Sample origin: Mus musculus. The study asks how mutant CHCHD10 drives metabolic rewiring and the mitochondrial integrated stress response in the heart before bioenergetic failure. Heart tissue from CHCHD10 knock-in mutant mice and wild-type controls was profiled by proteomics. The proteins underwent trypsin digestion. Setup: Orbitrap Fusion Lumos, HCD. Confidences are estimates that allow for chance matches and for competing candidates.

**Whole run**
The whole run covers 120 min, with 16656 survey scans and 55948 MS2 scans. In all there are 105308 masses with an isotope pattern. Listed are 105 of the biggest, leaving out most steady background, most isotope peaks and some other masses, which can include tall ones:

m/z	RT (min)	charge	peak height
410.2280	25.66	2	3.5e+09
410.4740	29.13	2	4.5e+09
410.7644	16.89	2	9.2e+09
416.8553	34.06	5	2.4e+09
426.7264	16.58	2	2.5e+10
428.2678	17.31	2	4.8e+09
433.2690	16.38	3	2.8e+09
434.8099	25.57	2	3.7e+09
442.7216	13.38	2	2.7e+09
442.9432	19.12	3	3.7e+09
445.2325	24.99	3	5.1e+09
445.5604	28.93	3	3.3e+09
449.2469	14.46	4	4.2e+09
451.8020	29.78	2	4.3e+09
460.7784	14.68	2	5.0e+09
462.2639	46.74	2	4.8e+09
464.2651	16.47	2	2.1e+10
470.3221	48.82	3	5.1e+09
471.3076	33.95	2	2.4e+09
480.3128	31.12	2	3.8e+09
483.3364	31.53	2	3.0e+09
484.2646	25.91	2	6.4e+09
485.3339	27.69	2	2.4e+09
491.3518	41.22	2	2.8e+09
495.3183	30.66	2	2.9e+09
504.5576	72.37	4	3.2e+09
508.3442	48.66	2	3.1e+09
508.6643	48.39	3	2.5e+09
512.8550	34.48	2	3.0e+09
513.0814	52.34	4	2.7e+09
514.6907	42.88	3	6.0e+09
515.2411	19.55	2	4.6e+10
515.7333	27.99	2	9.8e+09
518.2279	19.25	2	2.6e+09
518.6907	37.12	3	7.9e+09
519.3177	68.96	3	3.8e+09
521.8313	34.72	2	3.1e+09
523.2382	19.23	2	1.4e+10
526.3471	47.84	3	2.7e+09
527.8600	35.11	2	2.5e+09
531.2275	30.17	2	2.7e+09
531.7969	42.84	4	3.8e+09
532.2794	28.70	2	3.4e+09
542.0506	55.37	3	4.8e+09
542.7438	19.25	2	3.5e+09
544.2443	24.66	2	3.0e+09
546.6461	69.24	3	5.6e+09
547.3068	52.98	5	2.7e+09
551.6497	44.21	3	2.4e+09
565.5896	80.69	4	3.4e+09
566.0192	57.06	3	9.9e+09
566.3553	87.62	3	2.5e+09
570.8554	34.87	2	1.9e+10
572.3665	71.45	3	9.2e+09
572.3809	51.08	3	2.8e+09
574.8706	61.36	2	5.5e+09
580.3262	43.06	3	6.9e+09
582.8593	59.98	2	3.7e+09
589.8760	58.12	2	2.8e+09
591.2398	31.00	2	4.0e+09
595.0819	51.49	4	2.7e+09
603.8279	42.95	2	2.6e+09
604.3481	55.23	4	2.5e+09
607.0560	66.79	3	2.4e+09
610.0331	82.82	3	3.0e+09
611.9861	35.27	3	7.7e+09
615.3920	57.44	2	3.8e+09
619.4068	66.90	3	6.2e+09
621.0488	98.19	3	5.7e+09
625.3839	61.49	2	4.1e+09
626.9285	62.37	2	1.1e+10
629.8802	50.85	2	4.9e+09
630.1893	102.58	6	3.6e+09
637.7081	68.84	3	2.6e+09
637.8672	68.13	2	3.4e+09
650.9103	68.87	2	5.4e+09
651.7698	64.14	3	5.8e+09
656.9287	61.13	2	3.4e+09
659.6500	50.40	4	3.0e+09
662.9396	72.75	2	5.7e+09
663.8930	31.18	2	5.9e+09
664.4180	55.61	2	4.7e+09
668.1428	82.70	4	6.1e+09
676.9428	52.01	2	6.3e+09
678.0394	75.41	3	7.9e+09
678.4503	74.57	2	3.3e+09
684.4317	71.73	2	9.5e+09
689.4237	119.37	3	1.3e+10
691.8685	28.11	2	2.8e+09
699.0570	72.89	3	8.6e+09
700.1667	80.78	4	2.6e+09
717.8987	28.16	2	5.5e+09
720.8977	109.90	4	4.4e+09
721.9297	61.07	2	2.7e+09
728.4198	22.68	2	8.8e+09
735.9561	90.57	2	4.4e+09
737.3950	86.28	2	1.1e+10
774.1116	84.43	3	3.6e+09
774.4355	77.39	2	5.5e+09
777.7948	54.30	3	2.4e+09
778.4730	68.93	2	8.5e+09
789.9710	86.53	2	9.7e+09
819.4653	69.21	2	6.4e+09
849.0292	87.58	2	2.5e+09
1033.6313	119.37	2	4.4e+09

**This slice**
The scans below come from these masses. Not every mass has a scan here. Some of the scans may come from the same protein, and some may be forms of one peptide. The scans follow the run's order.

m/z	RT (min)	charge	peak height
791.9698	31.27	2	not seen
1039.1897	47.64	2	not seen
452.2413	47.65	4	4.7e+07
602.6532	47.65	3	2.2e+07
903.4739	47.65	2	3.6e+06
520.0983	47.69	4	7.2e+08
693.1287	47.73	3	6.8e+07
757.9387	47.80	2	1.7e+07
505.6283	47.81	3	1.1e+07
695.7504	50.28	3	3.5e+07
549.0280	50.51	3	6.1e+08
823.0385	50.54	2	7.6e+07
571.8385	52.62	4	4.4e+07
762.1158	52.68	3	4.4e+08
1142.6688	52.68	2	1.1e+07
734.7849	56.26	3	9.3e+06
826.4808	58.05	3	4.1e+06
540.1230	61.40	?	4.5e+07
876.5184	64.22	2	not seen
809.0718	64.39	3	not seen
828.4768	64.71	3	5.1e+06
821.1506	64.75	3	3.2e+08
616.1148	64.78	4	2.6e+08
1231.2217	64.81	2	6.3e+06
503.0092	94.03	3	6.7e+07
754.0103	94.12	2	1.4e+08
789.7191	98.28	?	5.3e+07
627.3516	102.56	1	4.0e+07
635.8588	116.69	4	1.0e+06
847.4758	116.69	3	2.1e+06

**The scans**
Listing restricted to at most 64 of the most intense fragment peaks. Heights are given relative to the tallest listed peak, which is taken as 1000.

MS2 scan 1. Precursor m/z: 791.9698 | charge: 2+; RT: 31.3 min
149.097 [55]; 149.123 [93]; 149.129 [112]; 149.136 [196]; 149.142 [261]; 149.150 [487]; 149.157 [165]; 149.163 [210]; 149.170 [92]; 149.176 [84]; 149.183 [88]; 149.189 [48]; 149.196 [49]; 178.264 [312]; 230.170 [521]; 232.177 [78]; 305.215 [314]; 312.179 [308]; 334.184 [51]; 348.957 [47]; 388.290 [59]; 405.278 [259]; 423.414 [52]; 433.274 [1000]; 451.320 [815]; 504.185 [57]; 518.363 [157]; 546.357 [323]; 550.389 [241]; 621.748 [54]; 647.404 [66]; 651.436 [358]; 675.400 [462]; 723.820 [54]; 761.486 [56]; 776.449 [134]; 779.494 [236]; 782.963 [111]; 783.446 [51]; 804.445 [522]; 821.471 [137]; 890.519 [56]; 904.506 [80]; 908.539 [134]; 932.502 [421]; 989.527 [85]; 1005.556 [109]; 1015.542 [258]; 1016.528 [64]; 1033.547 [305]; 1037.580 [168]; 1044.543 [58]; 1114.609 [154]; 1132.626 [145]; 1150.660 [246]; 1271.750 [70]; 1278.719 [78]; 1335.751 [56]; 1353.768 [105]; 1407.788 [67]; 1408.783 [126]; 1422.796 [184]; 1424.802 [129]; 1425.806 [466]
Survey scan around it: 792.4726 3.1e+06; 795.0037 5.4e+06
Peak labels: 451.32 (y1 +K(tmtpro)); 550.39 (y2 +V); 651.44 (y3 +T); 779.49 (y4 +Q); 908.54 (y5 +E); 1037.58 (y6 +E); 1150.66 (y7 +I); 433.27 (b1 +(tmtpro)-Q); 546.36 (b2 +I); 675.40 (b3 +E); 804.45 (b4 +E); 932.50 (b5 +Q); 1033.55 (b6 +T); 1132.63 (b7 +V); 761.49 (y4-H2O); 890.52 (y5-H2O); 1015.54 (b6-H2O); 1016.53 (b6-NH3); 1114.61 (b7-H2O); 405.28 (a1); 518.36 (a2); 647.40 (a3); 776.45 (a4); 904.51 (a5); 1005.56 (a6); 782.96 (prec-H2O++); 305.22 (whole tag)
Candidate sequences:
1. (tmtpro)-QIEEQTVK(tmtpro) (99%)
Source protein: Radixin (Rdx, P26043)

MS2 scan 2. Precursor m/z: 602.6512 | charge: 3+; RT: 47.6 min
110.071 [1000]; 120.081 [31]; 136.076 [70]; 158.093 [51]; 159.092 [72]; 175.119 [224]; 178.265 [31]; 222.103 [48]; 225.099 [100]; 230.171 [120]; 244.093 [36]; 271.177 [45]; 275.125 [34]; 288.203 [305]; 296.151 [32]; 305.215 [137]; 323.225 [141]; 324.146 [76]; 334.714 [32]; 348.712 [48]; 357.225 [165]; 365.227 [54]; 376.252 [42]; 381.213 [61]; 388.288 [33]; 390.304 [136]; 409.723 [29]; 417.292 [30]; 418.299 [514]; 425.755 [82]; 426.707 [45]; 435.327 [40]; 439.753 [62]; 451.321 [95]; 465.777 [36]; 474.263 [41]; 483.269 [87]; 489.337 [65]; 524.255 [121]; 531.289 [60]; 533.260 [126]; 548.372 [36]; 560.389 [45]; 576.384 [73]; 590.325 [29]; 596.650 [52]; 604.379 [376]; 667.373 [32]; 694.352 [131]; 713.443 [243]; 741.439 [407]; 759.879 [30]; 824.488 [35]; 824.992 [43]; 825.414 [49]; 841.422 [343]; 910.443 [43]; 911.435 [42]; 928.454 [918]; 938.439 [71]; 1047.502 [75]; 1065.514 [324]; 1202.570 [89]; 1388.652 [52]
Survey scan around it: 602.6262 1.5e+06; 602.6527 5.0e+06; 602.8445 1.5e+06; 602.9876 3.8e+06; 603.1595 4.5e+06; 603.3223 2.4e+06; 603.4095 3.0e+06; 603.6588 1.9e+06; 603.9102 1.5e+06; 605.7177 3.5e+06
Peak labels: 175.12 (y1 +R); 288.20 (y2 +L); 531.29 (y4 +NE); 694.35 (y5 +Y); 841.42 (y6 +F); 928.45 (y7 +S); 1065.51 (y8 +H); 533.26 (y8++); 1202.57 (y9 +H); 1388.65 (y10 +W); 418.30 (b1 +(tmtpro)-I); 604.38 (b2 +W); 741.44 (b3 +H); 439.75 (b4++ +H); 483.27 (b5++ +S); 759.88 (b9++); 158.09 (y1-NH3); 271.18 (y2-NH3); 910.44 (y7-H2O); 911.44 (y7-NH3); 1047.50 (y8-H2O); 524.26 (y8-H2O++); 474.26 (b5-H2O++); 390.30 (a1); 576.38 (a2); 713.44 (a3); 596.65 (prec-H2O+++); 225.10 (internal-HS); 244.09 (internal-NE); 275.13 (internal-HH); 296.15 (internal-WH-CO); 324.15 (internal-WH); 110.07 (imm. H); 120.08 (imm. F); 136.08 (imm. Y); 159.09 (imm. W); 305.22 (whole tag)
Candidate sequences:
1. (tmtpro)-IWHHSFYNELR (99%)
Source protein: Actin, aortic smooth muscle (Acta2, P62737) (or a close relative)

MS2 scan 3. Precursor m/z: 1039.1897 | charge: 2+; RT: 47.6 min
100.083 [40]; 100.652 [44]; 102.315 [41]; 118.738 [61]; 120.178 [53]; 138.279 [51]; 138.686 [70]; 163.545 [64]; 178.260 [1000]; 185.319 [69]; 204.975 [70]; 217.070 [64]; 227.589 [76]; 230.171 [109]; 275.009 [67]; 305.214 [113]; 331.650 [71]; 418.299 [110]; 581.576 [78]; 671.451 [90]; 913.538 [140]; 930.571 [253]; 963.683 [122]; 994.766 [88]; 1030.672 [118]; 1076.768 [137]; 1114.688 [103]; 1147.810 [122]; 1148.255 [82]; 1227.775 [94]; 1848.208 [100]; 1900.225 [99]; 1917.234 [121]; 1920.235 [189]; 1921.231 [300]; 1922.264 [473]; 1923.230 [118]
Peak labels: 930.57 (y5); 1114.69 (y7 +IA); 1227.78 (y8 +I); 418.30 (b1 +(tmtpro)-I); 963.68 (b3 +K(tmtpro)I); 1076.77 (b4 +I); 1147.81 (b5 +A); 671.45 (b7++ +PP); 913.54 (y5-NH3); 1030.67 (prec-NH3++); 305.21 (whole tag)
Candidate sequences:
1. (tmtpro)-IK(tmtpro)IIAPPERK(tmtpro) (99%)
Source protein: Actin, aortic smooth muscle (Acta2, P62737) (or a close relative)

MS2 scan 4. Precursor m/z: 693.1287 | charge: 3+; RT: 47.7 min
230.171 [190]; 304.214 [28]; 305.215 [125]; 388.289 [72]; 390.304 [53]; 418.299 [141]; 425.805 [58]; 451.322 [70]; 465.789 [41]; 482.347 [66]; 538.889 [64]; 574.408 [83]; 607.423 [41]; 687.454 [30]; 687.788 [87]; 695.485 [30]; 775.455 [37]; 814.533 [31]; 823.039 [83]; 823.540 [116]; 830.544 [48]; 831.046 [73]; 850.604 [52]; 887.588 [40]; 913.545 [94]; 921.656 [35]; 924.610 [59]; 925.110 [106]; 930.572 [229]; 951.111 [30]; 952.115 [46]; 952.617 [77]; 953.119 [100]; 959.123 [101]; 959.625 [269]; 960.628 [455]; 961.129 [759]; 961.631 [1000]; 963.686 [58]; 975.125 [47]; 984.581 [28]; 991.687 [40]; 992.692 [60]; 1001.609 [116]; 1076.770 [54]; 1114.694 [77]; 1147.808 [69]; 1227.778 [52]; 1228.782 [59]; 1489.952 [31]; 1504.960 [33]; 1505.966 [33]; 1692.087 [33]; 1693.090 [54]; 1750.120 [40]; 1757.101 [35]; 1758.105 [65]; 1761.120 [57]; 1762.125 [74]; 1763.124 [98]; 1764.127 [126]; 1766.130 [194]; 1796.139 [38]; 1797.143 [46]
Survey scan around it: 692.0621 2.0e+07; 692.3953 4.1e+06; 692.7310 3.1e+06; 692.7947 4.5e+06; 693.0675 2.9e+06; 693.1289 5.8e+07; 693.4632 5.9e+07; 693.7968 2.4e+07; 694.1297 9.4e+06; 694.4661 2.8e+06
Same neutral mass as scan 3, at another charge and at about the same time. Shared peaks include that scan's b1, b3, b4, b5, y5, y7 and y8.
Peak labels: 451.32 (y1 +K(tmtpro)); 607.42 (y2 +R); 304.21 (y2++); 930.57 (y5 +PPE); 465.79 (y5++); 1001.61 (y6 +A); 1114.69 (y7 +I); 1227.78 (y8 +I); 830.54 (y9++ +K(tmtpro)); 418.30 (b1 +(tmtpro)-I); 850.60 (b2 +K(tmtpro)); 425.81 (b2++); 963.69 (b3 +I); 482.35 (b3++); 1076.77 (b4 +I); 538.89 (b4++); 1147.81 (b5 +A); 574.41 (b5++); 913.55 (y5-NH3); 984.58 (y6-NH3); 390.30 (a1); 687.45 (prec-NH3+++); 305.22 (whole tag); 831.05 (y9++ isotope); 1228.78 (y8 isotope)
Candidate sequences:
1. (tmtpro)-IK(tmtpro)IIAPPERK(tmtpro) (99%)
Source protein: Actin, aortic smooth muscle (Acta2, P62737) (or a close relative)

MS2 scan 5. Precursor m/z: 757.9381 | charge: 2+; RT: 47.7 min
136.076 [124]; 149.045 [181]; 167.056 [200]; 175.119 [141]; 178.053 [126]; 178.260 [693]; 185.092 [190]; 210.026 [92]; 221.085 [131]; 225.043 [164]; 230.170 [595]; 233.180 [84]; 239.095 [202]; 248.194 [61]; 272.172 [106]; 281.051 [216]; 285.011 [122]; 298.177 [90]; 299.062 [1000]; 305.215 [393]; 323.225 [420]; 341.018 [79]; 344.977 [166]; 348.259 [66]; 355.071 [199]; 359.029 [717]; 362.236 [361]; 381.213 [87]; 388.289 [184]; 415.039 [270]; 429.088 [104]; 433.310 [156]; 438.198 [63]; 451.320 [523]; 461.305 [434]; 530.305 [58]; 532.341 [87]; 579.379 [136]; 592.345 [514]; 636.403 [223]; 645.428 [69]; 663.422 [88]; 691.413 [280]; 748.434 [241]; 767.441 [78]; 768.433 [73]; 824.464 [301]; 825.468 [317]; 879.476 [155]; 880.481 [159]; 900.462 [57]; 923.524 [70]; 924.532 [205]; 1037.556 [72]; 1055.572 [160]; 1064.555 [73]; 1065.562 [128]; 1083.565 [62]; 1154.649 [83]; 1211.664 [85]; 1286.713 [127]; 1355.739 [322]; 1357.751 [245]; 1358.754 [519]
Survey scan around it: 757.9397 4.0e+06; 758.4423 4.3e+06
Peak labels: 451.32 (y1 +K(tmtpro)); 579.38 (y2 +Q); 636.40 (y3 +G); 767.44 (y4 +M); 824.46 (y5 +G); 923.52 (y6 +V); 362.24 (b1 +(tmtpro)-G); 461.31 (b2 +V); 592.35 (b3 +M); 691.41 (b4 +V); 748.43 (b5 +G); 879.48 (b6 +M); 1064.56 (b8 +GQ); 433.31 (a2); 663.42 (a4); 305.22 (whole tag); 825.47 (y5 isotope); 880.48 (b6 isotope)
Candidate sequences:
1. (tmtpro)-GVMVGMGQK(tmtpro) (99%)
Source protein: Actin, aortic smooth muscle (Acta2, P62737) (or a close relative)

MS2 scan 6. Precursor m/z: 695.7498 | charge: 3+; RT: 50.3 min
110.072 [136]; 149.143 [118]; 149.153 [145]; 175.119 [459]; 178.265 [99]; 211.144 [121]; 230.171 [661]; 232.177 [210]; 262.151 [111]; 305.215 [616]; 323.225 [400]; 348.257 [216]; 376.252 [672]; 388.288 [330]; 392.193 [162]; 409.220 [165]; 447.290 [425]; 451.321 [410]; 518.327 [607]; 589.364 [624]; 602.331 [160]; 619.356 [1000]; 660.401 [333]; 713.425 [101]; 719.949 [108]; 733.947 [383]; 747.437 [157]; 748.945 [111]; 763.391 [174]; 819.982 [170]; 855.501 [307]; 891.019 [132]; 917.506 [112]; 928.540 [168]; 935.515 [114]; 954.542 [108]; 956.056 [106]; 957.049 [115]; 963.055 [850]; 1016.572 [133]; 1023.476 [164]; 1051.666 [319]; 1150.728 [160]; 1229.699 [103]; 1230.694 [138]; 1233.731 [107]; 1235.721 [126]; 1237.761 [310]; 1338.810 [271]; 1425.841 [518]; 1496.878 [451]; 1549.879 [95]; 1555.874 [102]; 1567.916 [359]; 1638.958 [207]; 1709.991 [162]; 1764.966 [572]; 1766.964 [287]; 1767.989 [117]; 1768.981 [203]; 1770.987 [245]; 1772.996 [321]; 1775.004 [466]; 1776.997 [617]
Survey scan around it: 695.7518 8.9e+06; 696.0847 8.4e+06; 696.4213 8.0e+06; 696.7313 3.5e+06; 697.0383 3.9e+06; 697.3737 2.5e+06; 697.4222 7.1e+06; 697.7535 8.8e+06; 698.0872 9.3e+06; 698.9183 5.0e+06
Peak labels: 175.12 (y1 +R); 262.15 (y2 +S); 409.22 (y3 +F); 619.36 (y5 +PI); 1051.67 (y6 +K(tmtpro)); 1150.73 (y7 +V); 1237.76 (y8 +S); 1338.81 (y9 +T); 1425.84 (y10 +S); 713.43 (y10++); 1496.88 (y11 +A); 748.95 (y11++); 1567.92 (y12 +A); 1638.96 (y13 +A); 819.98 (y13++); 1709.99 (y14 +A); 855.50 (y14++); 376.25 (b1 +(tmtpro)-A); 447.29 (b2 +A); 518.33 (b3 +A); 589.36 (b4 +A); 660.40 (b5 +A); 747.44 (b6 +S); 935.52 (b8 +TS); 733.95 (b10++ +VK(tmtpro)); 392.19 (y3-NH3); 602.33 (y5-NH3); 917.51 (b8-H2O); 1016.57 (b9-H2O); 348.26 (a1); 211.14 (internal-PI); 305.22 (whole tag)
Candidate sequences:
1. (tmtpro)-AAAAASTSVK(tmtpro)PIFSR (99%)
Source protein: NADH dehydrogenase [ubiquinone] 1 alpha subcomplex subunit 6 (Ndufa6, Q9CQZ5)

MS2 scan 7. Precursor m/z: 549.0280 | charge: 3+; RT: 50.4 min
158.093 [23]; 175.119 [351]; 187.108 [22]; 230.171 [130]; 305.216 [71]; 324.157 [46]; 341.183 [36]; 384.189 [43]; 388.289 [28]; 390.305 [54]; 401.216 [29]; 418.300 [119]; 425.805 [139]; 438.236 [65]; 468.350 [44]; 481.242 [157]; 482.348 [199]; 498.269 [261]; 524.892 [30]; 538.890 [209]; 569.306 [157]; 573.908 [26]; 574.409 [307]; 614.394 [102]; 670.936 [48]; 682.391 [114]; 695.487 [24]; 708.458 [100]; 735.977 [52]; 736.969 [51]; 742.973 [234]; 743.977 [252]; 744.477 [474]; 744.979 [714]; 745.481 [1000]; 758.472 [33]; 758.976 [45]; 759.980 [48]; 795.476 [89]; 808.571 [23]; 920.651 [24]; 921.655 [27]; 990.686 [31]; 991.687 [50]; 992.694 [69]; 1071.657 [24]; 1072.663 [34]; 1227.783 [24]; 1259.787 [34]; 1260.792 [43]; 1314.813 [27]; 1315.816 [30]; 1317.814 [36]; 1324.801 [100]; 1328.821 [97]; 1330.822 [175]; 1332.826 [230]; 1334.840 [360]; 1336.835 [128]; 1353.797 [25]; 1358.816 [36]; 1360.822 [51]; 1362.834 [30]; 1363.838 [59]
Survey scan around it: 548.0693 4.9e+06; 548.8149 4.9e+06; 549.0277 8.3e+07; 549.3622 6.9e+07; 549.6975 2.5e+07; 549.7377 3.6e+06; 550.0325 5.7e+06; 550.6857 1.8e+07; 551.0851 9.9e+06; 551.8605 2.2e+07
Compared with scan 4, this peptide measures about 432.30 Da lighter. Shared peaks include that scan's b1, b2++, b3++, b4++ and b5++. Shifted by that mass: scan 4's y2 to 175.12 (y1 here), y5 to 498.27 (y4 here), y6 to 569.31 (y5 here), y7 to 682.39 (y6 here), y8 to 795.48 (y7 here).
Peak labels: 175.12 (y1 +R); 401.22 (y3 +PE); 498.27 (y4 +P); 569.31 (y5 +A); 682.39 (y6 +I); 795.48 (y7 +I); 1227.78 (y8 +K(tmtpro)); 614.39 (y8++); 418.30 (b1 +(tmtpro)-I); 425.81 (b2++ +K(tmtpro)); 482.35 (b3++ +I); 538.89 (b4++ +I); 574.41 (b5++ +A); 735.98 (b8++ +PPE); 158.09 (y1-NH3); 384.19 (y3-NH3); 481.24 (y4-NH3); 390.31 (a1); 324.16 (internal-PPE); 305.22 (whole tag)
Candidate sequences:
1. (tmtpro)-IK(tmtpro)IIAPPER (99%)
Source protein: Actin, aortic smooth muscle (Acta2, P62737) (or a close relative)

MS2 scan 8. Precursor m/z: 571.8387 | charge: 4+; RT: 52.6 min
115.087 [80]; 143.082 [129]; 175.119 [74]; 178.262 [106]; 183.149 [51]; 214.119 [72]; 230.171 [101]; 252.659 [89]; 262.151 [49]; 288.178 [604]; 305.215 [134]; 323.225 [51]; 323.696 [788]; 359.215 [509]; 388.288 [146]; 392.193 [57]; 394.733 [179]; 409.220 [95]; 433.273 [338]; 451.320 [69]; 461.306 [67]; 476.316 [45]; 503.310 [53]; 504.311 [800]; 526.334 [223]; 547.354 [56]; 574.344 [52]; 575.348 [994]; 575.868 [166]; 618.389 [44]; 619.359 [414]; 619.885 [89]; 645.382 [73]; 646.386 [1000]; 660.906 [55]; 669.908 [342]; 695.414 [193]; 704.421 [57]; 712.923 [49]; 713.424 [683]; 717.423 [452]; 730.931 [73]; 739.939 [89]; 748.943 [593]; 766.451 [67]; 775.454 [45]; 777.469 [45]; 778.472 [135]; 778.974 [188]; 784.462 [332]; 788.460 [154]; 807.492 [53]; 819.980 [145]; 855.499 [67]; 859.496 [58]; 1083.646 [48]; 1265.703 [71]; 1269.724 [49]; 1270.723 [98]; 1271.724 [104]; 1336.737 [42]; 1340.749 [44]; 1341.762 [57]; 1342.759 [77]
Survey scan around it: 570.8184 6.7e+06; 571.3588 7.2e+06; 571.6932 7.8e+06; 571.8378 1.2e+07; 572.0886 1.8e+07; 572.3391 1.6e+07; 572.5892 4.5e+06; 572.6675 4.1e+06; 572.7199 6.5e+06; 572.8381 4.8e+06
Against scan 6, this peptide measures about 199.10 Da heavier. The peaks in common include that scan's y1, y2, y3, y5, y10++, y11++, y13++ and y14++. Moved by the same mass: that scan's b1 to 575.35 (b3 here), b2 to 646.39 (b4 here), b3 to 717.42 (b5 here), b4 to 788.46 (b6 here), b5 to 859.50 (b7 here).
Peak labels: 175.12 (y1 +R); 262.15 (y2 +S); 409.22 (y3 +F); 619.36 (y5 +PI); 526.33 (y6++ +K(tmtpro)); 575.87 (y7++ +V); 669.91 (y9++ +TS); 713.42 (y10++ +S); 748.94 (y11++ +A); 784.46 (y12++ +A); 819.98 (y13++ +A); 855.50 (y14++ +A); 433.27 (b1 +(tmtpro)-Q); 504.31 (b2 +A); 575.35 (b3 +A); 646.39 (b4 +A); 717.42 (b5 +A); 788.46 (b6 +A); 859.50 (b7 +A); 392.19 (y3-NH3); 660.91 (y9-H2O++); 704.42 (y10-H2O++); 739.94 (y11-H2O++); 775.45 (y12-H2O++); 476.32 (a2); 547.35 (a3); 618.39 (a4); 115.09 (internal-AA-CO); 143.08 (internal-AA); 214.12 (internal-AAA); 305.22 (whole tag)
Candidate sequences:
1. (tmtpro)-QAAAAAASTSVK(tmtpro)PIFSR (99%)
Source protein: NADH dehydrogenase [ubiquinone] 1 alpha subcomplex subunit 6 (Ndufa6, Q9CQZ5)

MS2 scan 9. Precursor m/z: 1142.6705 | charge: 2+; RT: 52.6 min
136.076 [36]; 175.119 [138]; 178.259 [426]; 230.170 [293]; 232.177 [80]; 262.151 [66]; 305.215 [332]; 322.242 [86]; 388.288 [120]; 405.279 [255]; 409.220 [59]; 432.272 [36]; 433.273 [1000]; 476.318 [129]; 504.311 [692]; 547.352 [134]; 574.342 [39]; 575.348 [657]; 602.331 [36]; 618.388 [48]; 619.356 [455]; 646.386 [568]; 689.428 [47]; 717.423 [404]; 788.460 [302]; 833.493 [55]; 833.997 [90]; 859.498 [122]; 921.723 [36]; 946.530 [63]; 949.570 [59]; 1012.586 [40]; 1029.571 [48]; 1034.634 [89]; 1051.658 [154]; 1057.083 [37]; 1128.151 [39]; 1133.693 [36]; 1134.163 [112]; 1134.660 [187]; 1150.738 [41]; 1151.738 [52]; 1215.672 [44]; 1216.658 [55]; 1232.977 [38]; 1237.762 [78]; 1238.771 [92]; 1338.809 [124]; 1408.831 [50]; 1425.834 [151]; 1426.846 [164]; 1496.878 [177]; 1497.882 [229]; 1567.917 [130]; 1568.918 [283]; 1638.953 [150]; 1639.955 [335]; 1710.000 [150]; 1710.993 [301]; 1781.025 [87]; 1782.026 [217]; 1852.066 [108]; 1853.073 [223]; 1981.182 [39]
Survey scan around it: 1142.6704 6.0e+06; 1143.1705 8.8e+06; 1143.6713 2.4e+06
Same neutral mass as scan 8, at another charge and at about the same time. The peaks in common include scan 8's b4, b5, b6, b7, y1, y2, y3 and y5.
Peak labels: 175.12 (y1 +R); 262.15 (y2 +S); 409.22 (y3 +F); 619.36 (y5 +PI); 1051.66 (y6 +K(tmtpro)); 1150.74 (y7 +V); 1237.76 (y8 +S); 1338.81 (y9 +T); 1425.83 (y10 +S); 1496.88 (y11 +A); 1567.92 (y12 +A); 1638.95 (y13 +A); 1710.00 (y14 +A); 1781.03 (y15 +A); 1852.07 (y16 +A); 433.27 (b1 +(tmtpro)-Q); 504.31 (b2 +A); 575.35 (b3 +A); 646.39 (b4 +A); 717.42 (b5 +A); 788.46 (b6 +A); 859.50 (b7 +A); 946.53 (b8 +S); 833.49 (b12++); 602.33 (y5-NH3); 1034.63 (y6-NH3); 1133.69 (y7-NH3); 1029.57 (b9-H2O); 1215.67 (b11-H2O); 1216.66 (b11-NH3); 405.28 (a1); 476.32 (a2); 547.35 (a3); 618.39 (a4); 689.43 (a5); 1134.16 (prec-NH3++); 305.22 (whole tag); 834.00 (b12++ isotope); 1134.66 (prec-NH3++ isotope); 1151.74 (y7 isotope); 1238.77 (y8 isotope); 1426.85 (y10 isotope); 1497.88 (y11 isotope); 1710.99 (y14 isotope); 1853.07 (y16 isotope)
Candidate sequences:
1. (tmtpro)-QAAAAAASTSVK(tmtpro)PIFSR (99%)
Source protein: NADH dehydrogenase [ubiquinone] 1 alpha subcomplex subunit 6 (Ndufa6, Q9CQZ5)

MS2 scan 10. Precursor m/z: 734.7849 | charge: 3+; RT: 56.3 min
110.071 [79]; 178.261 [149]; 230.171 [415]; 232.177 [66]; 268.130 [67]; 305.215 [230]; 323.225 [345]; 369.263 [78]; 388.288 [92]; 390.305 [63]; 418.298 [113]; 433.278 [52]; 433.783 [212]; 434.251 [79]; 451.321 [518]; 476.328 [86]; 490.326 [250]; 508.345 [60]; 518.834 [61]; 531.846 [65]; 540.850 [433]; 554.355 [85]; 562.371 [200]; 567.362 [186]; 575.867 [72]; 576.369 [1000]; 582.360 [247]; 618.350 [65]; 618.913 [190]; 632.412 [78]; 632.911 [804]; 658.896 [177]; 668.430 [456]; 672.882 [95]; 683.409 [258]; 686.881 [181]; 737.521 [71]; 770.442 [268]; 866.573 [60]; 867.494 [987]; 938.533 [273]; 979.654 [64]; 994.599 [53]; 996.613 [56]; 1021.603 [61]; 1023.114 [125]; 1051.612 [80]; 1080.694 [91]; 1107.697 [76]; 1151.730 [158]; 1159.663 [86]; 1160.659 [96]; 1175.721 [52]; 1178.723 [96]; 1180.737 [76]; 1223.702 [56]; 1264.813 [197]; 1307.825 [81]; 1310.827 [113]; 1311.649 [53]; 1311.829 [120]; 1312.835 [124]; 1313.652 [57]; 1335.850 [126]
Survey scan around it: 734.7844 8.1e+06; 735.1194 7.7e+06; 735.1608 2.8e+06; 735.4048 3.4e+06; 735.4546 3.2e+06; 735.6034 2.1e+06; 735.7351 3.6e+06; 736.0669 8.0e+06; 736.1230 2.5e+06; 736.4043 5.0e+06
Peak labels: 451.32 (y1 +K(tmtpro)); 582.36 (y2 +M); 683.41 (y3 +T); 770.44 (y4 +S); 867.49 (y5 +P); 434.25 (y5++); 938.53 (y6 +A); 1051.61 (y7 +L); 1223.70 (y9 +TA); 737.52 (b1 +(tmtpro)-K(tmtpro)); 369.26 (b1++); 433.78 (b2++ +E); 979.65 (b3 +I); 490.33 (b3++); 1080.69 (b4 +T); 540.85 (b4++); 1151.73 (b5 +A); 576.37 (b5++); 1264.81 (b6 +L); 632.91 (b6++); 1335.85 (b7 +A); 668.43 (b7++); 531.85 (b4-H2O++); 567.36 (b5-H2O++); 305.22 (whole tag)
Candidate sequences:
1. (tmtpro)-K(tmtpro)EITALAPSTMK(tmtpro) (99%)
Source protein: Actin, aortic smooth muscle (Acta2, P62737) (or a close relative)

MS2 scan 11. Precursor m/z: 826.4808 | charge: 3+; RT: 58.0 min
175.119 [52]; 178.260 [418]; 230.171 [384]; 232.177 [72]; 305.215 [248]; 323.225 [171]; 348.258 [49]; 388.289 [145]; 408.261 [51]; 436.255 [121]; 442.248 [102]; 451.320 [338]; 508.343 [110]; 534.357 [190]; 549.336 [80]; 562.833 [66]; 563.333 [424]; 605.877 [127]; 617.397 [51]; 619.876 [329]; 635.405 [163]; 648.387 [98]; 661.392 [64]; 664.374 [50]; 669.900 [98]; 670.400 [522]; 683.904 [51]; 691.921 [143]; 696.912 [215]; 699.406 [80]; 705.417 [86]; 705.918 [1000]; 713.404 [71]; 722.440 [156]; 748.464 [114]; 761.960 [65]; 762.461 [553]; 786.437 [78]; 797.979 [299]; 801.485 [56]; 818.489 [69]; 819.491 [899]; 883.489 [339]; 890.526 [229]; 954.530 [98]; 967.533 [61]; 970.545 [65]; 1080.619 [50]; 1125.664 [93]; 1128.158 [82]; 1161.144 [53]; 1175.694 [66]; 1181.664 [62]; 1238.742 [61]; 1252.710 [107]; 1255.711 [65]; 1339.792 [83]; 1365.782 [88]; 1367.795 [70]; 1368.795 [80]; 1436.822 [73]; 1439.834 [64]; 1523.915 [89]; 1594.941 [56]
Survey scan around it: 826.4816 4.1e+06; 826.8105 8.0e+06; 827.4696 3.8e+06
Peak labels: 451.32 (y1 +K(tmtpro)); 699.41 (y3 +TM(ox)); 786.44 (y4 +S); 883.49 (y5 +P); 442.25 (y5++); 954.53 (y6 +A); 436.26 (b1 +(tmtpro)-M); 1125.66 (b4 +QK(tmtpro)E); 563.33 (b4++); 1238.74 (b5 +I); 619.88 (b5++); 1339.79 (b6 +T); 670.40 (b6++); 705.92 (b7++ +A); 1523.92 (b8 +L); 762.46 (b8++); 1594.94 (b9 +A); 797.98 (b9++); 534.36 (y2-CH4SO); 635.41 (y3-CH4SO); 722.44 (y4-CH4SO); 819.49 (y5-CH4SO); 890.53 (y6-CH4SO); 1175.69 (y9-CH4SO); 661.39 (b6-H2O++); 696.91 (b7-H2O++); 408.26 (a1); 305.22 (whole tag)
Candidate sequences:
1. (tmtpro)-MQK(tmtpro)EITALAPSTM(ox)K(tmtpro) (99%)
Source protein: Actin, aortic smooth muscle (Acta2, P62737) (or a close relative)

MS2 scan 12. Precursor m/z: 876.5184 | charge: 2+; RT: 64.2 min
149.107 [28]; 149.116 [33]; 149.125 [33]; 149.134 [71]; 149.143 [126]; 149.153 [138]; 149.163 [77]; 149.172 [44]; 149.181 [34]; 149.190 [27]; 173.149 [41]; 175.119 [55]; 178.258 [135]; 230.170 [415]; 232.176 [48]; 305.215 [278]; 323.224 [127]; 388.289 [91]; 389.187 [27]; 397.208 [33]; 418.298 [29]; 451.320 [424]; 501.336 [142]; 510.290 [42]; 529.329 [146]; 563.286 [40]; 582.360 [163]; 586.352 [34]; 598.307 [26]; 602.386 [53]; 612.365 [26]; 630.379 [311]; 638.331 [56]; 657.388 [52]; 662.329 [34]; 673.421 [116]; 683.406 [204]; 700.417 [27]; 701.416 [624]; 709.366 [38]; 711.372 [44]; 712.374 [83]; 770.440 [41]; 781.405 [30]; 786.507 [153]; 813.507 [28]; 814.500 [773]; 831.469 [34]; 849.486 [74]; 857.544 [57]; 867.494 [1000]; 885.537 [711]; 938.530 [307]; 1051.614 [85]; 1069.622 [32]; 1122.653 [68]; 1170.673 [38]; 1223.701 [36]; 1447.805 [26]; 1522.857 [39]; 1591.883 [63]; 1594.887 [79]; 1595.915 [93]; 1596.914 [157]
Relative to scan 10, the neutral mass is about 450.31 Da lighter. Recurring here: scan 10's y1, y2, y3, y4, y5, y6, y7 and y9. Shifted by that mass: scan 10's b4 to 630.38 (b3 here), b5 to 701.42 (b4 here), b6 to 814.50 (b5 here), b7 to 885.54 (b6 here).
Peak labels: 451.32 (y1 +K(tmtpro)); 582.36 (y2 +M); 683.41 (y3 +T); 770.44 (y4 +S); 867.49 (y5 +P); 938.53 (y6 +A); 1051.61 (y7 +L); 1122.65 (y8 +A); 1223.70 (y9 +T); 529.33 (b2 +(tmtpro)-E(-h2o)I); 630.38 (b3 +T); 701.42 (b4 +A); 814.50 (b5 +L); 885.54 (b6 +A); 1069.62 (b8 +PS); 1170.67 (b9 +T); 849.49 (y5-H2O); 501.34 (a2); 602.39 (a3); 673.42 (a4); 786.51 (a5); 857.54 (a6); 305.22 (whole tag)
Candidate sequences:
1. (tmtpro)-E(-h2o)ITALAPSTMK(tmtpro) (85%)
Source protein: Actin, aortic smooth muscle (Acta2, P62737) (or a close relative)

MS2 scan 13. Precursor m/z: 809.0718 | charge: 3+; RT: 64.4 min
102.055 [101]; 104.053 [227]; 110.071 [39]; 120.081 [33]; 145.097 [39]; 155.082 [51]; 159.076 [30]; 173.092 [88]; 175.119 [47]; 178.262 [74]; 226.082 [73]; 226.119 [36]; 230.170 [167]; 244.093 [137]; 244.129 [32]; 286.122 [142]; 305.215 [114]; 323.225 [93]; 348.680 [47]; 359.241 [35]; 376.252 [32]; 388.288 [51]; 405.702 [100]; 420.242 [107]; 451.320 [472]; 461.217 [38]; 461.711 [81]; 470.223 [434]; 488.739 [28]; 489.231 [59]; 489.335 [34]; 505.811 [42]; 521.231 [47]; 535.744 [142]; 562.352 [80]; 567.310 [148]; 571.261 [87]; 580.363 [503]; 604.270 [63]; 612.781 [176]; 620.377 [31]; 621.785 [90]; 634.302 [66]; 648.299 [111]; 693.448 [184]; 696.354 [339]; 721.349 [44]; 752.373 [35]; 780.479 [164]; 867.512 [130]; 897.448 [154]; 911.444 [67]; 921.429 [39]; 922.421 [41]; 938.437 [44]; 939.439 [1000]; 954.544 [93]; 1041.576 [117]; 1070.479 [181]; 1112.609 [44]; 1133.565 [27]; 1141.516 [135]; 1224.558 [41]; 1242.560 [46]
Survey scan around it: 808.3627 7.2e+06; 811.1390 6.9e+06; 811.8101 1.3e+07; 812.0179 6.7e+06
Peak labels: 451.32 (y1 +K(tmtpro)); 580.36 (y2 +E); 693.45 (y3 +L); 780.48 (y4 +S); 867.51 (y5 +S); 954.54 (y6 +S); 1041.58 (y7 +S); 1112.61 (y8 +A); 420.24 (b1 +(tmtpro)-D); 567.31 (b2 +F); 696.35 (b3 +E); 939.44 (b5 +NE); 1070.48 (b6 +M); 1141.52 (b7 +A); 1242.56 (b8 +T); 562.35 (y2-H2O); 921.43 (b5-H2O); 1224.56 (b8-H2O); 911.44 (a5); 145.10 (internal-AT-CO); 155.08 (internal-AT-H2O); 159.08 (internal-AS); 173.09 (internal-AT); 226.08 (internal-EN-H2O); 226.12 (internal-ATA-H2O); 244.09 (internal-EN); 244.13 (internal-ATA); 102.06 (imm. E); 104.05 (imm. M); 120.08 (imm. F); 305.22 (whole tag)
Candidate sequences:
1. (tmtpro)-DFENEMATAASSSSLEK(tmtpro) (99%)
Source protein: Actin, aortic smooth muscle (Acta2, P62737) (or a close relative)

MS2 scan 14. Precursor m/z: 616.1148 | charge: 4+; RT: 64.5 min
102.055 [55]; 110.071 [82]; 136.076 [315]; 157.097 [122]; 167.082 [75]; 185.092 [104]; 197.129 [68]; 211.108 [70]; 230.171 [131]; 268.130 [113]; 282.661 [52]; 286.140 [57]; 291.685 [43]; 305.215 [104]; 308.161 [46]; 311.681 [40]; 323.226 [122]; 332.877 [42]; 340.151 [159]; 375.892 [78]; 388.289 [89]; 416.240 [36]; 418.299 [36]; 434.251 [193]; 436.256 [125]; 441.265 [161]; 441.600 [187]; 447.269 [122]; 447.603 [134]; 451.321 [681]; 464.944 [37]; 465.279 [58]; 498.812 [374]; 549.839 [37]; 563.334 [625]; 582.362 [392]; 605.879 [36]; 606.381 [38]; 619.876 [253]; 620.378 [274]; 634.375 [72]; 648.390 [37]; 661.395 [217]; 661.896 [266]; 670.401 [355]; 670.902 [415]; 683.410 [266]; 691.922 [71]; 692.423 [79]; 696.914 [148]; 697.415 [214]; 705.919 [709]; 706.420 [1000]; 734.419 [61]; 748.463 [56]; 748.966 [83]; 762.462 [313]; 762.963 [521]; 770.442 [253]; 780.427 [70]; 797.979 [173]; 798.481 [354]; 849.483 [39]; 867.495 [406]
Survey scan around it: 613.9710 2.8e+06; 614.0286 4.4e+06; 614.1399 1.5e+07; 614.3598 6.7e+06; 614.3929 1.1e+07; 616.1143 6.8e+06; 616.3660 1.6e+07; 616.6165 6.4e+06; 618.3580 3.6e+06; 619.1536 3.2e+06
Compared with scan 11, this peptide measures about 15.99 Da lighter. The peaks in common include that scan's b1, b4++, b5++, b6++, b7++, b8++, b9++ and y1. Moved by the same mass, divided by the ion's charge: that scan's y3 to 683.41, y4 to 770.44, y5 to 867.50, y5++ to 434.25.
Peak labels: 451.32 (y1 +K(tmtpro)); 582.36 (y2 +M); 291.69 (y2++); 683.41 (y3 +T); 770.44 (y4 +S); 867.50 (y5 +P); 434.25 (y5++); 436.26 (b1 +(tmtpro)-M); 498.81 (b3++ +QK(tmtpro)); 563.33 (b4++ +E); 619.88 (b5++ +I); 670.40 (b6++ +T); 705.92 (b7++ +A); 762.46 (b8++ +L); 797.98 (b9++ +A); 849.48 (y5-H2O); 661.40 (b6-H2O++); 696.91 (b7-H2O++); 157.10 (internal-PS-CO); 167.08 (internal-PS-H2O); 185.09 (internal-PS); 268.13 (internal-PST-H2O); 286.14 (internal-PST); 102.06 (imm. E); 305.22 (whole tag); 620.38 (b5++ isotope); 661.90 (b6-H2O++ isotope); 670.90 (b6++ isotope); 697.42 (b7-H2O++ isotope); 706.42 (b7++ isotope); 762.96 (b8++ isotope)
Candidate sequences:
1. (tmtpro)-MQK(tmtpro)EITALAPSTMK(tmtpro) (99%)
Source protein: Actin, aortic smooth muscle (Acta2, P62737) (or a close relative)

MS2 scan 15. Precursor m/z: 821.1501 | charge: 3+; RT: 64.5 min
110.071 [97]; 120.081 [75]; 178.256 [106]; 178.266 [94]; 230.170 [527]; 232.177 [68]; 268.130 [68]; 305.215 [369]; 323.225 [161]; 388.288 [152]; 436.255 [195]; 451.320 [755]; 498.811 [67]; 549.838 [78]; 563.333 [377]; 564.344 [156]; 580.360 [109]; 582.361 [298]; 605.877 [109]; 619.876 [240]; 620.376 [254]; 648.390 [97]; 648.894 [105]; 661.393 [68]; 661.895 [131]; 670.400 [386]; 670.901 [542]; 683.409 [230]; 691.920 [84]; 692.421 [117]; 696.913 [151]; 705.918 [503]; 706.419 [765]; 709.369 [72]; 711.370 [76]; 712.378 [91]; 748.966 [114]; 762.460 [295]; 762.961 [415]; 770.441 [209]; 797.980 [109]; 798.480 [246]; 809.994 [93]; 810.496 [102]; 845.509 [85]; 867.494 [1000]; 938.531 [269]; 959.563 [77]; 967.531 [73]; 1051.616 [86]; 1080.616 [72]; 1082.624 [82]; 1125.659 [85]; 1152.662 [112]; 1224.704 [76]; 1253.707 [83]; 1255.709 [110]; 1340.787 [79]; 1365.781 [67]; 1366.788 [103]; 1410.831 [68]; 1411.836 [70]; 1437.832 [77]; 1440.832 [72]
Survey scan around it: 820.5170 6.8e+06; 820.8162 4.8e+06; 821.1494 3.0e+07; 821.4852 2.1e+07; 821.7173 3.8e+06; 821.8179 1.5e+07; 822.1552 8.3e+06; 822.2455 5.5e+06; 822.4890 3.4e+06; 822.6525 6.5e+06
Same neutral mass as scan 14, at another charge and at about the same time. Recurring here: scan 14's b7++, b8++, b9++, y1, y2, y3, y4 and y5.
Peak labels: 451.32 (y1 +K(tmtpro)); 582.36 (y2 +M); 683.41 (y3 +T); 770.44 (y4 +S); 867.49 (y5 +P); 938.53 (y6 +A); 1051.62 (y7 +L); 436.26 (b1 +(tmtpro)-M); 498.81 (b3++ +QK(tmtpro)); 1125.66 (b4 +E); 563.33 (b4++); 619.88 (b5++ +I); 670.40 (b6++ +T); 1410.83 (b7 +A); 705.92 (b7++); 762.46 (b8++ +L); 797.98 (b9++ +A); 661.39 (b6-H2O++); 696.91 (b7-H2O++); 305.22 (whole tag); 620.38 (b5++ isotope); 670.90 (b6++ isotope); 706.42 (b7++ isotope); 762.96 (b8++ isotope); 1411.84 (b7 isotope)
Candidate sequences:
1. (tmtpro)-MQK(tmtpro)EITALAPSTMK(tmtpro) (99%)
Source protein: Actin, aortic smooth muscle (Acta2, P62737) (or a close relative)

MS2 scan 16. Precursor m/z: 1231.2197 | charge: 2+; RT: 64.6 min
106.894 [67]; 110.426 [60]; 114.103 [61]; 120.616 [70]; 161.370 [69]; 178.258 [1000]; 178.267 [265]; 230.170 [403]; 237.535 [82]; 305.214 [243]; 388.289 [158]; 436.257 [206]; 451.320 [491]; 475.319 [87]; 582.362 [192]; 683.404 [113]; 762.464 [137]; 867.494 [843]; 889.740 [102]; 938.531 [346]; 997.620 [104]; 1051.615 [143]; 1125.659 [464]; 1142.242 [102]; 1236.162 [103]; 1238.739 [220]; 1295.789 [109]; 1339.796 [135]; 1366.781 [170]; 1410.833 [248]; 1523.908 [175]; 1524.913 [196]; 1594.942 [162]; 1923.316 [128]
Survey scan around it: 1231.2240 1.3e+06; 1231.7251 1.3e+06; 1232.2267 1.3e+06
The same neutral mass as scan 15, in a different charge state and at about the same time. The peaks in common include scan 15's b7, b8++, y1, y2, y3, y5, y6 and y7.
Peak labels: 451.32 (y1 +K(tmtpro)); 582.36 (y2 +M); 683.40 (y3 +T); 867.49 (y5 +PS); 938.53 (y6 +A); 1051.62 (y7 +L); 436.26 (b1 +(tmtpro)-M); 1125.66 (b4 +QK(tmtpro)E); 1238.74 (b5 +I); 1339.80 (b6 +T); 1410.83 (b7 +A); 1523.91 (b8 +L); 762.46 (b8++); 1594.94 (b9 +A); 305.21 (whole tag); 1524.91 (b8 isotope)
Candidate sequences:
1. (tmtpro)-MQK(tmtpro)EITALAPSTMK(tmtpro) (99%)
Source protein: Actin, aortic smooth muscle (Acta2, P62737) (or a close relative)

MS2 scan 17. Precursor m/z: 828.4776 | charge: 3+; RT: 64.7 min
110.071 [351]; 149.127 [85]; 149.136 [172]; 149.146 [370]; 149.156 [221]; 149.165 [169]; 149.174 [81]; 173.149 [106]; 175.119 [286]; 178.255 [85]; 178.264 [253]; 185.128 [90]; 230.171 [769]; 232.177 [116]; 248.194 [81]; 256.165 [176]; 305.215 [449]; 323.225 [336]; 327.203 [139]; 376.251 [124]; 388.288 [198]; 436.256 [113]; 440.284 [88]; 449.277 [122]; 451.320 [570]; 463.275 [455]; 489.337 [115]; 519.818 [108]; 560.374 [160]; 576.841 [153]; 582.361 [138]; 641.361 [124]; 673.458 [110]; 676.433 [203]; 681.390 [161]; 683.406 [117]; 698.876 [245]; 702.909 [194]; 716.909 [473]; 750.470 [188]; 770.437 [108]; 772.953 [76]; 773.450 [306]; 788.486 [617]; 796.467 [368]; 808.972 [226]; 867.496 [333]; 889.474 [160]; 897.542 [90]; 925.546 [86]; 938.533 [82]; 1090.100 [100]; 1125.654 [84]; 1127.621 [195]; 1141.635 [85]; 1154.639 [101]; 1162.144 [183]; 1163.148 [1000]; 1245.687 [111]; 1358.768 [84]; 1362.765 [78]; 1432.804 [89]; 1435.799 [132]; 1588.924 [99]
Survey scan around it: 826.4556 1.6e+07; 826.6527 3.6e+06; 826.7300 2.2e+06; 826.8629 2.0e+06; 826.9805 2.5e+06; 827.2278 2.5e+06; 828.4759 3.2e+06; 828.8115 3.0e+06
Peak labels: no ion series assigned
Candidate sequences: none found

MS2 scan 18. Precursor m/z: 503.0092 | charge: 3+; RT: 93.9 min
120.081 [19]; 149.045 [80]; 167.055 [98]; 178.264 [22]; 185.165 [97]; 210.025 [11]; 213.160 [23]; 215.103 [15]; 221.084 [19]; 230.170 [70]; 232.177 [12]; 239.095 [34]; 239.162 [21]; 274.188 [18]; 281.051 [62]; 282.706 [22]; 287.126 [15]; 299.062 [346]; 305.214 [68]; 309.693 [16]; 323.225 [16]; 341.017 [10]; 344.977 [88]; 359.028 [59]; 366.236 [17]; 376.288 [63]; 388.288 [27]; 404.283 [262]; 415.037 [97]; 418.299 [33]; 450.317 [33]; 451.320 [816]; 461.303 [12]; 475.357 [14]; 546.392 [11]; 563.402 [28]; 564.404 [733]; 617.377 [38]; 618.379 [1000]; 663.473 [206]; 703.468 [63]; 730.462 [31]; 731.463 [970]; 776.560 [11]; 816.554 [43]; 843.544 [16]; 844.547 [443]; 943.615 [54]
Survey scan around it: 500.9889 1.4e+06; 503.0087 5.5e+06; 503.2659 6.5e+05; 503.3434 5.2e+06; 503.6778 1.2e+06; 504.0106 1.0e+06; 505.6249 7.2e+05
Peak labels: 451.32 (y1 +K(tmtpro)); 564.40 (y2 +I); 282.71 (y2++); 663.47 (y3 +V); 776.56 (y4 +L); 404.28 (b1 +(tmtpro)-V); 618.38 (b3 +VD); 731.46 (b4 +L); 844.55 (b5 +L); 943.62 (b6 +V); 546.39 (y2-H2O); 376.29 (a1); 475.36 (a2); 703.47 (a4); 816.55 (a5); 185.17 (internal-LV-CO); 213.16 (internal-LV); 215.10 (internal-VD); 305.21 (whole tag)
Candidate sequences:
1. (tmtpro)-VVDLLVIK(tmtpro) (99%)
Source protein: NADH dehydrogenase [ubiquinone] 1 alpha subcomplex subunit 6 (Ndufa6, Q9CQZ5)

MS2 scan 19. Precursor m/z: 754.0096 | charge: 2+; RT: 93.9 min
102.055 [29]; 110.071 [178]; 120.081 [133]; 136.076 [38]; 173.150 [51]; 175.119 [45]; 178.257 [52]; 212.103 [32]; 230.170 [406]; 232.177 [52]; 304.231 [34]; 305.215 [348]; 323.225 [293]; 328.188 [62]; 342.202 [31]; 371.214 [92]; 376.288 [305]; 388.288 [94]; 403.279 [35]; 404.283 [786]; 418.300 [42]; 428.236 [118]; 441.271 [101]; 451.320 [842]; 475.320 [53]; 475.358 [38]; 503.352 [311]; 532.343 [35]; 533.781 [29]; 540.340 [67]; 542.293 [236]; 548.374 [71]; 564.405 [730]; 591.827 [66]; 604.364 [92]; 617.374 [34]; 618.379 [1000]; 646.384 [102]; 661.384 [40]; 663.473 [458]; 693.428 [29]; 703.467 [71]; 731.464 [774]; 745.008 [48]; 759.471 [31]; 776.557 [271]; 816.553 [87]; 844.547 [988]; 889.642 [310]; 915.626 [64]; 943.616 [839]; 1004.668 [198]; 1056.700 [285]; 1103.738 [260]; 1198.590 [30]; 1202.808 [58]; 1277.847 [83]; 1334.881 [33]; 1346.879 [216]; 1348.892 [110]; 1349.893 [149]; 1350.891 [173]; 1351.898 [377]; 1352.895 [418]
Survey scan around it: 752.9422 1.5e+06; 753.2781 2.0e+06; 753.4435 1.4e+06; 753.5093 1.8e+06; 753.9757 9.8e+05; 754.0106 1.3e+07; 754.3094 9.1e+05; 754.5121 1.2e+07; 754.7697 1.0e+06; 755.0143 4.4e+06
Same neutral mass as scan 18, in a different charge state and at about the same time. Recurring here: scan 18's b3, b4, b5, b6, y1, y2, y3 and y4.
Peak labels: 451.32 (y1 +K(tmtpro)); 564.41 (y2 +I); 663.47 (y3 +V); 776.56 (y4 +L); 889.64 (y5 +L); 1004.67 (y6 +D); 1103.74 (y7 +V); 404.28 (b1 +(tmtpro)-V); 503.35 (b2 +V); 618.38 (b3 +D); 731.46 (b4 +L); 844.55 (b5 +L); 943.62 (b6 +V); 1056.70 (b7 +I); 376.29 (a1); 475.36 (a2); 703.47 (a4); 816.55 (a5); 915.63 (a6); 745.01 (prec-H2O++); 328.19 (internal-VDL); 342.20 (internal-DLL); 441.27 (internal-VDLL); 305.22 (whole tag)
Candidate sequences:
1. (tmtpro)-VVDLLVIK(tmtpro) (99%)
Source protein: NADH dehydrogenase [ubiquinone] 1 alpha subcomplex subunit 6 (Ndufa6, Q9CQZ5)

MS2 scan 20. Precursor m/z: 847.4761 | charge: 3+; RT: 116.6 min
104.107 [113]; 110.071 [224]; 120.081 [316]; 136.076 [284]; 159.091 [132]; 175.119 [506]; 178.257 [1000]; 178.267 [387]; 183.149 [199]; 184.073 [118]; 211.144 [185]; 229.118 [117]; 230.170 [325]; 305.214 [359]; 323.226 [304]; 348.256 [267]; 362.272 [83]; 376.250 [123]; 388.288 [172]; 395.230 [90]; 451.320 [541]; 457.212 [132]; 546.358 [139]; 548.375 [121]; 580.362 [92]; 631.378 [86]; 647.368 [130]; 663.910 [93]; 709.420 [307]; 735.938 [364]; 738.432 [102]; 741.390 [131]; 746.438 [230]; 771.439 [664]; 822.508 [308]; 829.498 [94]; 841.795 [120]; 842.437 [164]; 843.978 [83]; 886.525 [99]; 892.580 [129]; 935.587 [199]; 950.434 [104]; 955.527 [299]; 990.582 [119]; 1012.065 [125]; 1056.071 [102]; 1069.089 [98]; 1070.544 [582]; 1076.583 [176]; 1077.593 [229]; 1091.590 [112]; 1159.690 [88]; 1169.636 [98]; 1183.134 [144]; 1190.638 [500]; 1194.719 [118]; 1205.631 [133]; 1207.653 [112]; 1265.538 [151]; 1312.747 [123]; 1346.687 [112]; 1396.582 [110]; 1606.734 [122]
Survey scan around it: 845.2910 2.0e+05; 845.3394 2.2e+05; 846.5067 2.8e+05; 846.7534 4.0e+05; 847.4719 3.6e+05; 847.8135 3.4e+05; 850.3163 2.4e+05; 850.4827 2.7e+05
Peak labels: 175.12 (y1 +R); 631.38 (y5); 1194.72 (y7 +MK(tmtpro)); 735.94 (y9++ +YL); 843.98 (y11++ +TD); 771.44 (y17+++); 229.12 (b2 +LD); 741.39 (b7); 955.53 (b9 +LT); 1070.54 (b10 +D); 1346.69 (b12 +YL); 1012.07 (b15++ +MK(tmtpro)I); 1056.07 (y15-NH3++); 1091.59 (y16-NH3++); 395.23 (b4-H2O); 841.80 (prec-NH3+++); 136.08 (imm. Y); 305.21 (whole tag)
Candidate sequences:
1. LDLAGRDLTDYLMK(tmtpro)ILTER (99%)
Source protein: Actin, aortic smooth muscle (Acta2, P62737) (or a close relative)

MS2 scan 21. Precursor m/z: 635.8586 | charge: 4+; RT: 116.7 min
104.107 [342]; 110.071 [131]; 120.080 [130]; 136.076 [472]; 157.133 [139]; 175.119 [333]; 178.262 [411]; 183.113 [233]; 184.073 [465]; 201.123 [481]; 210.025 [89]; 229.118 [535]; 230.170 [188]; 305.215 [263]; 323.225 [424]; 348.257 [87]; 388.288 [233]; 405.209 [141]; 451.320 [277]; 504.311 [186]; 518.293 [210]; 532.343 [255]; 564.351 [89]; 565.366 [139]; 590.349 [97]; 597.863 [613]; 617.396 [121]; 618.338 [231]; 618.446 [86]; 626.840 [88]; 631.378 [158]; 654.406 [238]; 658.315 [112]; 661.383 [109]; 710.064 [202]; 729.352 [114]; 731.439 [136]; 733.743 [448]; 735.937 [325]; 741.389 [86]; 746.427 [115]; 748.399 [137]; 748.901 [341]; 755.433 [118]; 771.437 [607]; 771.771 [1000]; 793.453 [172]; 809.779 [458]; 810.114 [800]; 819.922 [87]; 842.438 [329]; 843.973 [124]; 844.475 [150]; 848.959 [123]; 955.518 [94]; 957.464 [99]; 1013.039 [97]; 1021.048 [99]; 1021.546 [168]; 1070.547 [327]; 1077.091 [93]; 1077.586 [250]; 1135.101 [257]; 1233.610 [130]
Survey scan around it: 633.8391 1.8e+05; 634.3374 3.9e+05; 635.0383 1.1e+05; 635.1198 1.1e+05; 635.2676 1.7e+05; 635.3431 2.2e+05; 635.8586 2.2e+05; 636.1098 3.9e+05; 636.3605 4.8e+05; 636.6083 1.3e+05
The same neutral mass as scan 20, in a different charge state and at about the same time. Recurring here: that scan's b7, b9, b10, y1, y5, y9++, y11++ and y17+++.
Peak labels: 175.12 (y1 +R); 405.21 (y3 +TE); 518.29 (y4 +L); 631.38 (y5 +I); 532.34 (y6++ +K(tmtpro)); 597.86 (y7++ +M); 654.41 (y8++ +L); 735.94 (y9++ +Y); 793.45 (y10++ +D); 843.97 (y11++ +T); 710.06 (y15+++); 733.74 (y16+++ +A); 771.44 (y17+++ +L); 809.78 (y18+++ +D); 229.12 (b2 +LD); 741.39 (b7); 955.52 (b9 +LT); 1070.55 (b10 +D); 1233.61 (b11 +Y); 746.43 (b17+++); 201.12 (a2); 564.35 (internal-MK(tmtpro)); 136.08 (imm. Y); 305.22 (whole tag); 771.77 (y17+++ isotope); 810.11 (y18+++ isotope); 844.48 (y11++ isotope)
Candidate sequences:
1. LDLAGRDLTDYLMK(tmtpro)ILTER (99%)
Source protein: Actin, aortic smooth muscle (Acta2, P62737) (or a close relative)

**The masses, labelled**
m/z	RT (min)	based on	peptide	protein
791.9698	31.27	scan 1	(tmtpro)-QIEEQTVK(tmtpro)	Rdx
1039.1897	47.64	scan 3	(tmtpro)-IK(tmtpro)IIAPPERK(tmtpro)	Acta2 (or a close relative)
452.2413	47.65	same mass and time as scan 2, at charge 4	(tmtpro)-IWHHSFYNELR	Acta2 (or a close relative)
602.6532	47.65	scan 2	(tmtpro)-IWHHSFYNELR	Acta2 (or a close relative)
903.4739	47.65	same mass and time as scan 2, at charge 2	(tmtpro)-IWHHSFYNELR	Acta2 (or a close relative)
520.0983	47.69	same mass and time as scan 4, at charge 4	(tmtpro)-IK(tmtpro)IIAPPERK(tmtpro)	Acta2 (or a close relative)
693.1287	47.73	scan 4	(tmtpro)-IK(tmtpro)IIAPPERK(tmtpro)	Acta2 (or a close relative)
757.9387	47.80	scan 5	(tmtpro)-GVMVGMGQK(tmtpro)	Acta2 (or a close relative)
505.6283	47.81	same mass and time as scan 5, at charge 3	(tmtpro)-GVMVGMGQK(tmtpro)	Acta2 (or a close relative)
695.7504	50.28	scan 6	(tmtpro)-AAAAASTSVK(tmtpro)PIFSR	Ndufa6
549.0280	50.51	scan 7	(tmtpro)-IK(tmtpro)IIAPPER	Acta2 (or a close relative)
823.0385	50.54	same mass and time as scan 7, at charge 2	(tmtpro)-IK(tmtpro)IIAPPER	Acta2 (or a close relative)
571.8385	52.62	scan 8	(tmtpro)-QAAAAAASTSVK(tmtpro)PIFSR	Ndufa6
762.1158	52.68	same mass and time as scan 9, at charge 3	(tmtpro)-QAAAAAASTSVK(tmtpro)PIFSR	Ndufa6
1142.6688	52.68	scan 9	(tmtpro)-QAAAAAASTSVK(tmtpro)PIFSR	Ndufa6
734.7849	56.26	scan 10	(tmtpro)-K(tmtpro)EITALAPSTMK(tmtpro)	Acta2 (or a close relative)
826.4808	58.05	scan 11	(tmtpro)-MQK(tmtpro)EITALAPSTM(ox)K(tmtpro)	Acta2 (or a close relative)
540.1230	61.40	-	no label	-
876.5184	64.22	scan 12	(tmtpro)-E(-h2o)ITALAPSTMK(tmtpro)	Acta2 (or a close relative)
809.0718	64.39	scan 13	(tmtpro)-DFENEMATAASSSSLEK(tmtpro)	Acta2 (or a close relative)
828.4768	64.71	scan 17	no label	-
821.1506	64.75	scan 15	(tmtpro)-MQK(tmtpro)EITALAPSTMK(tmtpro)	Acta2 (or a close relative)
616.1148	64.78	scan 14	(tmtpro)-MQK(tmtpro)EITALAPSTMK(tmtpro)	Acta2 (or a close relative)
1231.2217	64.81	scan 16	(tmtpro)-MQK(tmtpro)EITALAPSTMK(tmtpro)	Acta2 (or a close relative)
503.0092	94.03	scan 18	(tmtpro)-VVDLLVIK(tmtpro)	Ndufa6
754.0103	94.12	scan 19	(tmtpro)-VVDLLVIK(tmtpro)	Ndufa6
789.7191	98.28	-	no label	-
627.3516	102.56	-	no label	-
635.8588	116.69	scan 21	LDLAGRDLTDYLMK(tmtpro)ILTER	Acta2 (or a close relative)
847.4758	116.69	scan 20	LDLAGRDLTDYLMK(tmtpro)ILTER	Acta2 (or a close relative)

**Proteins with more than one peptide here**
- Scans 2, 3, 4, 5, 7, 10, 11, 12, 13, 14, 15, 16, 20 and 21: 9 peptides of Actin, aortic smooth muscle (Acta2, P62737). These scans cover residues 44-52, 87-97, 180-198, 224-240 and 315-338 of its 377 residues. Each could also come from a close relative.
- Scans 6, 8, 9, 18 and 19: 3 peptides of NADH dehydrogenase [ubiquinone] 1 alpha subcomplex subunit 6 (Ndufa6, Q9CQZ5). These scans cover residues 10-26 and 81-88 of its 131 residues.